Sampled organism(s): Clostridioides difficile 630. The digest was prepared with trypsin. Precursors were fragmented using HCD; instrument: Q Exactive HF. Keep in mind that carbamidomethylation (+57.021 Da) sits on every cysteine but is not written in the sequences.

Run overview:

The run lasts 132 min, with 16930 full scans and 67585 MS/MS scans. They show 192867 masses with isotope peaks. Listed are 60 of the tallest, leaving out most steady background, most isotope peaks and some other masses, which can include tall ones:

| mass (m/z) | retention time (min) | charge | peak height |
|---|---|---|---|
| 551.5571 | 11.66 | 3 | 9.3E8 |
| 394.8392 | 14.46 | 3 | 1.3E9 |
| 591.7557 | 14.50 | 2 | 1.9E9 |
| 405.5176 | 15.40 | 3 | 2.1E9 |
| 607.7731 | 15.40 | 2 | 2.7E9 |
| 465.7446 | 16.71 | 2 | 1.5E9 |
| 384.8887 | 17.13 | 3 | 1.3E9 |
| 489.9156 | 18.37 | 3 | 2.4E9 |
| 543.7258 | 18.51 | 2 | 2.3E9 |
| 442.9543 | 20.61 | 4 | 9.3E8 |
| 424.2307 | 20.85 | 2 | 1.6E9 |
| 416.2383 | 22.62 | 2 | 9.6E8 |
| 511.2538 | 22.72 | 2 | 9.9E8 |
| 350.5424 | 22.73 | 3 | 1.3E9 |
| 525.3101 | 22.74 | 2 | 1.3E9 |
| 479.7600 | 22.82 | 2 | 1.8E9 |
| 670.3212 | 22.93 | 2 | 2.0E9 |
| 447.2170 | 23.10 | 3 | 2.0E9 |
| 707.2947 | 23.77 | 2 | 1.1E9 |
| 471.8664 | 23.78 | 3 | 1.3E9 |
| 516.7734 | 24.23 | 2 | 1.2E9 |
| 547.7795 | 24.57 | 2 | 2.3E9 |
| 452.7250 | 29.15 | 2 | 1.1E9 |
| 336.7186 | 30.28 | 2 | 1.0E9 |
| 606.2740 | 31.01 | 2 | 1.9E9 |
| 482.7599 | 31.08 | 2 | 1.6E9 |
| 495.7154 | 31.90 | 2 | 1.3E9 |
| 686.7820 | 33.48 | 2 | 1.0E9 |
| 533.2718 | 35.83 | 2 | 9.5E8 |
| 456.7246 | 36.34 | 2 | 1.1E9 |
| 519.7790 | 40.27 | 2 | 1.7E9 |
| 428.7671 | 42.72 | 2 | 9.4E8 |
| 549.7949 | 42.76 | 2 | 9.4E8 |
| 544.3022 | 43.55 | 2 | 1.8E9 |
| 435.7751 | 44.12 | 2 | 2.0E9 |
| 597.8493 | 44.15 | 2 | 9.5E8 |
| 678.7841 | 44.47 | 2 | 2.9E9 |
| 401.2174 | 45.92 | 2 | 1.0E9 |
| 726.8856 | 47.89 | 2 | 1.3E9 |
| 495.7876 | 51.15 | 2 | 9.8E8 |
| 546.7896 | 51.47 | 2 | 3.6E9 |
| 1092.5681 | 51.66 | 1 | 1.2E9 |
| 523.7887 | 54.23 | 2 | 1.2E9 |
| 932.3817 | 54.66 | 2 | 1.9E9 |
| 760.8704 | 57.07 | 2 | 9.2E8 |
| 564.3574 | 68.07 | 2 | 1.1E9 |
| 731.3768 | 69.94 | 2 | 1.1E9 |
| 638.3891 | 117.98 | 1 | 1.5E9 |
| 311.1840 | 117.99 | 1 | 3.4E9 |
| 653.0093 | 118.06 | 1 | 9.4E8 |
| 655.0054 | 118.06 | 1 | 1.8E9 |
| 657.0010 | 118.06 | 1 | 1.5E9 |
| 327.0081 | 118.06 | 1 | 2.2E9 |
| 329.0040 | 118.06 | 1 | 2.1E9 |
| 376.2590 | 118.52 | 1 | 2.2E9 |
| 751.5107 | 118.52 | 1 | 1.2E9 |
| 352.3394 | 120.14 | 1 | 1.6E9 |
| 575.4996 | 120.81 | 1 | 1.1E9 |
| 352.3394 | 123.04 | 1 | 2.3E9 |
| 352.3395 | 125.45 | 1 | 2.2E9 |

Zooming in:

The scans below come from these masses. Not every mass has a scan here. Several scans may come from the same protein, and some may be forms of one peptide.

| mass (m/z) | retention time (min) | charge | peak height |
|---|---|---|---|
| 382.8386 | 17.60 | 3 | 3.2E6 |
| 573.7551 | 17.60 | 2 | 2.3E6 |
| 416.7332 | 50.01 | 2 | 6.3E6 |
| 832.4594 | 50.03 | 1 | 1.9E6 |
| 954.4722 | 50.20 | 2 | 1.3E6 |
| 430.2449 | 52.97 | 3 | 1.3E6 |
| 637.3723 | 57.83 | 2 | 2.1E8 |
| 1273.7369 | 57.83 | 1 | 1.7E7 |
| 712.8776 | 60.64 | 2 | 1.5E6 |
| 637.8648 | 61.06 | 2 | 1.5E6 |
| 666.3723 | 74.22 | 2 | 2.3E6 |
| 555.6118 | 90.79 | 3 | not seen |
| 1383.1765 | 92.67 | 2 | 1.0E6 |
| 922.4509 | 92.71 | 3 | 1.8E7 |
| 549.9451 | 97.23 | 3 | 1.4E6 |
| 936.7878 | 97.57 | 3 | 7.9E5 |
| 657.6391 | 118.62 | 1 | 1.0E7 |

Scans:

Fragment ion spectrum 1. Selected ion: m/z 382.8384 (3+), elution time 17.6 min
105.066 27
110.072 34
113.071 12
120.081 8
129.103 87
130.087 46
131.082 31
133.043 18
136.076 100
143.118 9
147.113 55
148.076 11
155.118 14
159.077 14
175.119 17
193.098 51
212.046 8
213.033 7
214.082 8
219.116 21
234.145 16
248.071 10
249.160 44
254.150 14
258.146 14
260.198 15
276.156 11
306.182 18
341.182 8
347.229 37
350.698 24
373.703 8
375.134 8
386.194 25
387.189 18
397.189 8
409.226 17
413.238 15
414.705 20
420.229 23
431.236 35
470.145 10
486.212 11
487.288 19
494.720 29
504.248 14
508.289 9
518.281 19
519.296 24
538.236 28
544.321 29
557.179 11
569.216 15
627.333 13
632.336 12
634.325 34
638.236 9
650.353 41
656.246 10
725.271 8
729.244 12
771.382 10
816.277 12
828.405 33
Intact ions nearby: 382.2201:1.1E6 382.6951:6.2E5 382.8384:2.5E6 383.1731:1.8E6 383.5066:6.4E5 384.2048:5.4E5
Identified fragments: 147.113 is y1 +K, 260.198 is y2 +L, 420.229 is y3 +C, 519.296 is y4 +V, 634.325 is y5 +D, 771.382 is y6 +H, 386.194 is y6(2+), 828.405 is y7 +G, 414.705 is y7(2+), 494.720 is y8(2+) +C, 538.236 is y9(2+) +S, 159.077 is b2 +AS, 129.103 is y1-H2O, 130.087 is y1-NH3, 486.212 is y8-NH3(2+), 131.082 is a2, 375.134 is internal-DVC, 470.145 is internal-CGHD, 110.072 is Imm-H, 133.043 is Imm-C(cam)
Potential peptides:
- ASCGHDVCLK (prob. 0.99)

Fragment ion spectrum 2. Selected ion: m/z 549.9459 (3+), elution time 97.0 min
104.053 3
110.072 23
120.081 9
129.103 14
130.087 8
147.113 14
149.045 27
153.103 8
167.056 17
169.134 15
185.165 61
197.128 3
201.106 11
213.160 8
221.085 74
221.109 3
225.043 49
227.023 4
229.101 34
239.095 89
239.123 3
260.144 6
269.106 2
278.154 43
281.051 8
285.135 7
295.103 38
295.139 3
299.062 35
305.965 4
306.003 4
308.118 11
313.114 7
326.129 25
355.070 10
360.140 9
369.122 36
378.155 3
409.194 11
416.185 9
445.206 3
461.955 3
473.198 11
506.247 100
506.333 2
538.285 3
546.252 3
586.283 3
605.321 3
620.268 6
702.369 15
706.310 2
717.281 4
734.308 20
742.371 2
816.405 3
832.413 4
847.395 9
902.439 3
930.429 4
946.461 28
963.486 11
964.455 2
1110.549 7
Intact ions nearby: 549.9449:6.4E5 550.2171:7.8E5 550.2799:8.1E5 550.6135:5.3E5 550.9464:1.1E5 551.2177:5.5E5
Identified fragments: 147.113 is y1 +K, 278.154 is y2 +M, 409.194 is y3 +M, 506.247 is y4 +P, 605.321 is y5 +V, 702.369 is y6 +P, 816.405 is y7 +N, 963.486 is y8 +F, 1110.549 is y9 +F, 213.160 is b2 +VI, 538.285 is b5 +GMH, 832.413 is b7 +FF, 946.461 is b8 +N, 129.103 is y1-H2O, 130.087 is y1-NH3, 260.144 is y2-H2O, 185.165 is a2, 326.129 is internal-GMH, 360.140 is internal-PMM, 473.198 is internal-GMHF, 104.053 is Imm-M, 110.072 is Imm-H, 120.081 is Imm-F
Potential peptides:
- VIGMHFFNPVPMMK (prob. 0.99)

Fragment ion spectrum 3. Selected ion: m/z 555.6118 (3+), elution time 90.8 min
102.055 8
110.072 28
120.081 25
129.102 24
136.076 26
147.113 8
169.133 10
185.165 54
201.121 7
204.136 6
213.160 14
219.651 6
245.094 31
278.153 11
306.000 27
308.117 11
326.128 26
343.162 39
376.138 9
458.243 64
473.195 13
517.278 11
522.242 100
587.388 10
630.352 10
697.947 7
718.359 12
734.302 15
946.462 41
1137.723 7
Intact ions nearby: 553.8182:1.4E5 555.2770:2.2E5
Identified fragments: 147.113 is y1 +K, 278.153 is y2 +M, 522.242 is y4 +PM[Oxidation], 718.359 is y6 +PV, 213.160 is b2 +VI, 946.462 is b8, 129.102 is y1-H2O, 458.243 is y4-CH4SO, 185.165 is a2, 245.094 is internal-PM[Oxidation], 326.128 is internal-GMH, 376.138 is internal-PM[Oxidation]M, 473.195 is internal-GMHF, 110.072 is Imm-H, 120.081 is Imm-F
Potential peptides:
- VIGMHFFNPVPM[Oxidation]MK with an M+1 precursor (prob. 0.75)
- VIGMHFFNPVPMM[Oxidation]K with an M+1 precursor (prob. 0.15)
The site of the modification is ambiguous.

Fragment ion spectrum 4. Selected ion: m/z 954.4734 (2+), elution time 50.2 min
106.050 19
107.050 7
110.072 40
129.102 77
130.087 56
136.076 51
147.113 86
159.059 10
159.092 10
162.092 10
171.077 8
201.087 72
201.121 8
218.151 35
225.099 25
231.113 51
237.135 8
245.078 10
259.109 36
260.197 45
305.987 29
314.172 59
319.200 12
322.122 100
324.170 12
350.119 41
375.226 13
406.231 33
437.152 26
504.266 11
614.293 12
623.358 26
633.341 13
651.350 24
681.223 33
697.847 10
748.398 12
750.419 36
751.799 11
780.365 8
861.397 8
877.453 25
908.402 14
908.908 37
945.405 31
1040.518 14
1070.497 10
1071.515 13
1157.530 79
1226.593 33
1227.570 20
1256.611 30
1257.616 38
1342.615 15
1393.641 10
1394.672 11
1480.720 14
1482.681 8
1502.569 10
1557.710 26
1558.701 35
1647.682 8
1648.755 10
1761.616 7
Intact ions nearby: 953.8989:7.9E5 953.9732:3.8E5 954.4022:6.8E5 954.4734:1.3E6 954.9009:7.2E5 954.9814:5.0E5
Identified fragments: 147.113 is y1 +K, 260.197 is y2 +L, 375.226 is y3 +D, 504.266 is y4 +E, 1070.497 is y9, 1157.530 is y10 +S, 1256.611 is y11 +V, 1393.641 is y12 +H, 1480.720 is y13 +S, 201.087 is b2 +AE, 314.172 is b3 +I, 651.350 is b6 +LSH, 750.419 is b7 +V, 129.102 is y1-H2O, 130.087 is y1-NH3, 633.341 is b6-H2O, 324.170 is internal-SHV, 110.072 is Imm-H, 136.076 is Imm-Y, 1257.616 is y11 isotope
Potential peptides:
- AEILSHVSSTTNYEDLK with an M+1 precursor (prob. 0.99)

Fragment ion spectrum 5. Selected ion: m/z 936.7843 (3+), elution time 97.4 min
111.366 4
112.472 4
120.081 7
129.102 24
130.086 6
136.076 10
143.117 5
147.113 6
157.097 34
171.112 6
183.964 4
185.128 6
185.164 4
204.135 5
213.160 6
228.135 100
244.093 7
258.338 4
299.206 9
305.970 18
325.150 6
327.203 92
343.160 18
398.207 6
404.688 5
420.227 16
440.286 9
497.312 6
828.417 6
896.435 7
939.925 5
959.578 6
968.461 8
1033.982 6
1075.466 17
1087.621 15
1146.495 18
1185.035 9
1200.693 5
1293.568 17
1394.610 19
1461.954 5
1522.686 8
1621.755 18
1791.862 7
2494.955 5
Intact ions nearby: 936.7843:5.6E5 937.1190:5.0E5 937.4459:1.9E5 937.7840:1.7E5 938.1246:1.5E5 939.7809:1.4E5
Against scan 1, this peptide measures about 1661.84 Da heavier. Recurring here: scan 1's y1, y3 and y7.
Identified fragments: 147.113 is y1 +K, 420.227 is y3 +CL, 828.417 is y7, 1075.466 is y9 +SC, 1146.495 is y10 +A, 1293.568 is y11 +F, 1394.610 is y12 +T, 1522.686 is y13 +Q, 1621.755 is y14 +V, 1791.862 is y16 +GI, 896.435 is y16(2+), 968.461 is y18(2+) +GS, 1033.982 is y19(2+) +M, 1185.035 is y23(2+), 157.097 is b1 +[Carbamyl]-L, 228.135 is b2 +A, 327.203 is b3 +V, 440.286 is b4 +I, 497.312 is b5 +G, 130.086 is y1-NH3, 129.102 is a1, 299.206 is a3, 143.117 is internal-AV-CO, 171.112 is internal-AV, 185.164 is internal-VI-CO, 213.160 is internal-VI, 120.081 is Imm-F
Potential peptides:
- [Carbamyl]-LAVIGSGTMGSGIVQTFASCGHDVCLK (prob. 0.90)

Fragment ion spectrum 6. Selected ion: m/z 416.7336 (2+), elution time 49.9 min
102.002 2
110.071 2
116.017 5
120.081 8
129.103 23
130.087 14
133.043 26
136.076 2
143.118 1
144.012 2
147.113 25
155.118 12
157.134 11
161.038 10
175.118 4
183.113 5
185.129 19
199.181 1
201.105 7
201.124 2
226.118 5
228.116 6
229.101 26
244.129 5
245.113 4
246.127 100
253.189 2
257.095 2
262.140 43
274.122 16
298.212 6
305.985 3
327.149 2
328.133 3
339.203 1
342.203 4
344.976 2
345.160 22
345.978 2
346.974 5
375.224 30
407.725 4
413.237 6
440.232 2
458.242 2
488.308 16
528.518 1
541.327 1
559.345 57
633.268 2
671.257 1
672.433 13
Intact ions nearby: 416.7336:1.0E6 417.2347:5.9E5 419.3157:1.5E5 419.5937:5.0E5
Identified fragments: 147.113 is y1 +K, 262.140 is y2 +D, 375.224 is y3 +L, 488.308 is y4 +L, 559.345 is y5 +A, 672.433 is y6 +L, 274.122 is b2 +CL, 345.160 is b3 +A, 458.242 is b4 +L, 129.103 is y1-H2O, 130.087 is y1-NH3, 244.129 is y2-H2O, 245.113 is y2-NH3, 327.149 is b3-H2O, 440.232 is b4-H2O, 133.043 is a1, 246.127 is a2, 407.725 is prec-H2O(2+), 157.134 is internal-LA-CO, 185.129 is internal-LA, 298.212 is internal-LAL, 342.203 is internal-LLD, 413.237 is internal-ALLD
Potential peptides:
- CLALLDK (prob. 0.99)

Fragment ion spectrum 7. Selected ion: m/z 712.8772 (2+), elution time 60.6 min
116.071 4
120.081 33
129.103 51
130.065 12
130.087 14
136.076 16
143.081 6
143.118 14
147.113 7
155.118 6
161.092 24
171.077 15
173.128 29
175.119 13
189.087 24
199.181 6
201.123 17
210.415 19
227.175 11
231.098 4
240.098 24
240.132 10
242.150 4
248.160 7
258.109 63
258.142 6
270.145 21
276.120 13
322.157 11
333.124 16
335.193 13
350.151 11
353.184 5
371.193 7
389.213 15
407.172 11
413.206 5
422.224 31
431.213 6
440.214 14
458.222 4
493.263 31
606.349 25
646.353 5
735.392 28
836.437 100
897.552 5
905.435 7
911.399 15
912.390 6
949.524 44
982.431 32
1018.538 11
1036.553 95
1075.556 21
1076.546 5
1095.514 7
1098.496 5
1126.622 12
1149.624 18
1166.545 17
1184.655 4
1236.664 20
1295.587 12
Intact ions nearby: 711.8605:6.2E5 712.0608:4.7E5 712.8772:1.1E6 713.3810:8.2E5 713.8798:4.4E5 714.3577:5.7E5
Identified fragments: 147.113 is y1 +K, 248.160 is y2 +T, 335.193 is y3 +S, 422.224 is y4 +S, 493.263 is y5 +A, 606.349 is y6 +I, 735.392 is y7 +E, 836.437 is y8 +T, 949.524 is y9 +I, 1036.553 is y10 +S, 1236.664 is y12 +SL, 189.087 is b2 +TS, 276.120 is b3 +S, 129.103 is y1-H2O, 130.087 is y1-NH3, 1018.538 is y10-H2O, 171.077 is b2-H2O, 258.109 is b3-H2O, 371.193 is b4-H2O, 458.222 is b5-H2O, 161.092 is a2, 173.128 is internal-SL-CO, 201.123 is internal-SL, 231.098 is internal-TE, 431.213 is internal-SITE
Potential peptides:
- TSSLSITEIASSTK (prob. 0.99)

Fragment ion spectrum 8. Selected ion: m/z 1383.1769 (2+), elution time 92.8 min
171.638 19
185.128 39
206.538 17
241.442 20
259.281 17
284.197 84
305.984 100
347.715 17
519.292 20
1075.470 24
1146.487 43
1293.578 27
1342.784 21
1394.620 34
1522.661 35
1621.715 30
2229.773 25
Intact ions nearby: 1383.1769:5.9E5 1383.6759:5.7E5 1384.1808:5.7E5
Relative to scan 5, the neutral mass is about 42.99 Da lighter. Recurring here: scan 5's y9, y10, y11, y12 and y13.
Identified fragments: 519.292 is y4, 1075.470 is y9, 1146.487 is y10 +A, 1293.578 is y11 +F, 1394.620 is y12 +T, 1522.661 is y13 +Q, 1621.715 is y14 +V, 185.128 is b2 +LA, 284.197 is b3 +V
Potential peptides:
- LAVIGSGTMGSGIVQTFASCGHDVCLK (prob. 0.90)

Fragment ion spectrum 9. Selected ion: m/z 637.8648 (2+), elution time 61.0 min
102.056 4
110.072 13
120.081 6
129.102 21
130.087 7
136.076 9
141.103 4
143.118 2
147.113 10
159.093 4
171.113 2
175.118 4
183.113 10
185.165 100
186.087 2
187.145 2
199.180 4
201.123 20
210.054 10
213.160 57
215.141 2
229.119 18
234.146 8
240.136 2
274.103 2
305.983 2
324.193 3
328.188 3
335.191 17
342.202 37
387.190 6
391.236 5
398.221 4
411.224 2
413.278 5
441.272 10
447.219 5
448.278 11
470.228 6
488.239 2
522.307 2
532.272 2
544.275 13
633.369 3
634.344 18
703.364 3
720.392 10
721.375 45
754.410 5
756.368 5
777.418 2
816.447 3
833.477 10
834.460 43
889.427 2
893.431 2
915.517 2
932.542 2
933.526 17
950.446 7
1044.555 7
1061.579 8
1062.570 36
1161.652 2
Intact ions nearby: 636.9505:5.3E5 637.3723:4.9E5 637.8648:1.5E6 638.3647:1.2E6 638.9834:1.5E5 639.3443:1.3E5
Identified fragments: 147.113 is y1 +K, 234.146 is y2 +S, 335.191 is y3 +T, 448.278 is y4 +L, 634.344 is y6 +GQ[Deamidated], 721.375 is y7 +S, 834.460 is y8 +I, 933.526 is y9 +V, 1062.570 is y10 +E, 213.160 is b2 +LV, 342.202 is b3 +E, 441.272 is b4 +V, 129.102 is y1-H2O, 130.087 is y1-NH3, 703.364 is y7-H2O, 816.447 is y8-H2O, 915.517 is y9-H2O, 1044.555 is y10-H2O, 324.193 is b3-H2O, 185.165 is a2, 413.278 is a4, 183.113 is internal-IS-H2O, 187.145 is internal-LT-CO, 201.123 is internal-IS, 215.141 is internal-LT, 229.119 is internal-VE, 274.103 is internal-SGQ[Deamidated], 328.188 is internal-VEV, 387.190 is internal-ISGQ[Deamidated], 102.056 is Imm-E
Potential peptides:
- LVEVISGQ[Deamidated]LTSK (prob. 0.98)

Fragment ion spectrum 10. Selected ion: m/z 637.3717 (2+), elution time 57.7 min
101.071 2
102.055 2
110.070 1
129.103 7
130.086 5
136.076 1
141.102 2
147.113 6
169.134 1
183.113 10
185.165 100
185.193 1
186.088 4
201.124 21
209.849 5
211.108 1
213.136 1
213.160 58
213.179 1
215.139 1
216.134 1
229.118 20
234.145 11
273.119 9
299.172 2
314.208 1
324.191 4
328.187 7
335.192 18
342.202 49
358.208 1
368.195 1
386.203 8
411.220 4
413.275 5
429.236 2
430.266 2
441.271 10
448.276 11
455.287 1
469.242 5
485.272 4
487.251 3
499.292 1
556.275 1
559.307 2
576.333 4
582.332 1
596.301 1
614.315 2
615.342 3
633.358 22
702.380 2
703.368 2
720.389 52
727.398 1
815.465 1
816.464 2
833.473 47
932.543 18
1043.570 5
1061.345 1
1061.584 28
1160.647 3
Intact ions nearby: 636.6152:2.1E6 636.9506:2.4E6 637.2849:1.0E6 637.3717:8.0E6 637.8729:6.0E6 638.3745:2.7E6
Against scan 9, the neutral mass is about 0.99 Da lighter. Recurring here: scan 9's b2, b3, b4, y1, y2, y3 and y4. Shifted by that mass: that scan's y6 to 633.358, y7 to 720.389, y8 to 833.473, y9 to 932.543, y10 to 1061.584.
Identified fragments: 147.113 is y1 +K, 234.145 is y2 +S, 335.192 is y3 +T, 448.276 is y4 +L, 576.333 is y5 +Q, 633.358 is y6 +G, 720.389 is y7 +S, 833.473 is y8 +I, 932.543 is y9 +V, 1061.584 is y10 +E, 1160.647 is y11 +V, 213.160 is b2 +LV, 342.202 is b3 +E, 441.271 is b4 +V, 129.103 is y1-H2O, 130.086 is y1-NH3, 216.134 is y2-H2O, 430.266 is y4-H2O, 559.307 is y5-NH3, 615.342 is y6-H2O, 702.380 is y7-H2O, 703.368 is y7-NH3, 815.465 is y8-H2O, 1043.570 is y10-H2O, 324.191 is b3-H2O, 185.165 is a2, 314.208 is a3, 413.275 is a4, 183.113 is internal-IS-H2O, 186.088 is internal-GQ, 201.124 is internal-IS, 211.108 is internal-VE-H2O, 215.139 is internal-LT, 229.118 is internal-VE, 273.119 is internal-SGQ, 299.172 is internal-GQL, 328.187 is internal-VEV, 386.203 is internal-ISGQ, 429.236 is internal-EVIS, 101.071 is Imm-Q, 102.055 is Imm-E
Potential peptides:
- LVEVISGQLTSK (prob. 0.99)

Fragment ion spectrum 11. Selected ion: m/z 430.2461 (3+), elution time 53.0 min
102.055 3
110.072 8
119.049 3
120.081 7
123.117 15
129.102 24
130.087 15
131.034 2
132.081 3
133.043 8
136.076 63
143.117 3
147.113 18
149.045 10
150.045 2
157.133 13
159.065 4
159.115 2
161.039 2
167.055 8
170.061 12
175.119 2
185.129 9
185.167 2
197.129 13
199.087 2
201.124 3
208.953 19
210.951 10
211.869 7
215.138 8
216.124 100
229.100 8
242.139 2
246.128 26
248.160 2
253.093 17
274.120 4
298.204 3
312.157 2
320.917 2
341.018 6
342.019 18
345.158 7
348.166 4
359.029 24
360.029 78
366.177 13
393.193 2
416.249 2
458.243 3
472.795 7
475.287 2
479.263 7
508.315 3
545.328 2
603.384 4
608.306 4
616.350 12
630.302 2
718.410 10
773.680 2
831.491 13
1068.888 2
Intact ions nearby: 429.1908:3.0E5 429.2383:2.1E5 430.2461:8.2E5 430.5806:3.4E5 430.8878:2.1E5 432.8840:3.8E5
Relative to scan 6, the neutral mass is about 456.26 Da heavier. Recurring here: that scan's b2, b3, b4 and y1. Moved by the same mass: scan 6's y2 to 718.410 (y6 here), y3 to 831.491 (y7 here).
Identified fragments: 147.113 is y1 +K, 248.160 is y2 +T, 475.287 is y4 +NL, 603.384 is y5 +K, 718.410 is y6 +D, 831.491 is y7 +L, 416.249 is y7(2+), 472.795 is y8(2+) +L, 508.315 is y9(2+) +A, 274.120 is b2 +CL, 345.158 is b3 +A, 458.243 is b4 +L, 129.102 is y1-H2O, 130.087 is y1-NH3, 133.043 is a1, 246.128 is a2
Potential peptides:
- CLALLDKNLTK (prob. 0.99)

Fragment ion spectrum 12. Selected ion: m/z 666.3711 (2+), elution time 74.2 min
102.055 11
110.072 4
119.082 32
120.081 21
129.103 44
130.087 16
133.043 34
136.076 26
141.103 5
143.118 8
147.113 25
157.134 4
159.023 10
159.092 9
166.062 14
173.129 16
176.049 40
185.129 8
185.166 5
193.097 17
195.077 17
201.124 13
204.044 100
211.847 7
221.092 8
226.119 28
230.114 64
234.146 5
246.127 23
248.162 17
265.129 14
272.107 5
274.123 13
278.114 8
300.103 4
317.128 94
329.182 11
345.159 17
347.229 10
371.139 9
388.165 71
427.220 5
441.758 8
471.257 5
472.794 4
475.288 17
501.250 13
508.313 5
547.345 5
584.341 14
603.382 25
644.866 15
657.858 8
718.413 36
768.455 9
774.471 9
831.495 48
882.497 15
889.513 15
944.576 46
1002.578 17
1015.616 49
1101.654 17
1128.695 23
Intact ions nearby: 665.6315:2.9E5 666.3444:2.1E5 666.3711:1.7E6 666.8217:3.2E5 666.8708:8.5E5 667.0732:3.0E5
Relative to scan 11, the neutral mass is about 43.01 Da heavier. The peaks in common include scan 11's y1, y2, y4, y5, y6, y7, y8(2+) and y9(2+). Moved by the same mass: scan 11's b2 to 317.128, b3 to 388.165, b4 to 501.250.
Identified fragments: 147.113 is y1 +K, 248.162 is y2 +T, 475.288 is y4 +NL, 603.382 is y5 +K, 718.413 is y6 +D, 831.495 is y7 +L, 944.576 is y8 +L, 472.794 is y8(2+), 1015.616 is y9 +A, 508.313 is y9(2+), 1128.695 is y10 +L, 204.044 is b1 +[Carbamyl]-C, 317.128 is b2 +L, 388.165 is b3 +A, 501.250 is b4 +L, 129.103 is y1-H2O, 130.087 is y1-NH3, 176.049 is a1, 657.858 is prec-NH3(2+), 157.134 is internal-LA-CO, 185.129 is internal-LA, 329.182 is internal-NLT, 471.257 is internal-LDKN, 133.043 is Imm-C(cam)
Potential peptides:
- [Carbamyl]-CLALLDKNLTK (prob. 0.90)

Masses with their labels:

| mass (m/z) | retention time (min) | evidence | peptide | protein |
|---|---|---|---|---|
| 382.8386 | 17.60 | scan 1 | ASCGHDVCLK | hbd |
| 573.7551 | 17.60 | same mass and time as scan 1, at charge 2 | ASCGHDVCLK | hbd |
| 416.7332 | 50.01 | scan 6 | CLALLDK | hbd |
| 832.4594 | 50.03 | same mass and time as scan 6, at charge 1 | CLALLDK | hbd |
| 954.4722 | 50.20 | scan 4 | AEILSHVSSTTNYEDLK with an M+1 precursor | hbd |
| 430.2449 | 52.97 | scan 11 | CLALLDKNLTK | hbd |
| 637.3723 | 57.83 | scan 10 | LVEVISGQLTSK | hbd |
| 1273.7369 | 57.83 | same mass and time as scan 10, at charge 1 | LVEVISGQLTSK | hbd |
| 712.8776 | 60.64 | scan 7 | TSSLSITEIASSTK | hbd |
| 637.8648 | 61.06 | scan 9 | LVEVISGQ[Deamidated]LTSK | hbd |
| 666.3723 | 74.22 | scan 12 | [Carbamyl]-CLALLDKNLTK | hbd |
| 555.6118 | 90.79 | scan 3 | VIGMHFFNPVPM[Oxidation]MK with an M+1 precursor (site uncertain) | hbd |
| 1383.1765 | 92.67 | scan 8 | LAVIGSGTMGSGIVQTFASCGHDVCLK | hbd |
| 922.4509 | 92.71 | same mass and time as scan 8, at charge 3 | LAVIGSGTMGSGIVQTFASCGHDVCLK | hbd |
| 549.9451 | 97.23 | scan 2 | VIGMHFFNPVPMMK | hbd |
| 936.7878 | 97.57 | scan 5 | [Carbamyl]-LAVIGSGTMGSGIVQTFASCGHDVCLK | hbd |
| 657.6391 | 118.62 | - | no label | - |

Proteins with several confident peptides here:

- Scans 1, 2, 3, 4, 5, 6, 7, 8, 9, 10, 11 and 12: 8 peptides of 3-hydroxybutyryl-CoA dehydrogenase (hbd, P45364). These scans cover residues 3-29, 39-49, 62-78, 115-128 and 133-158 of its 281 residues.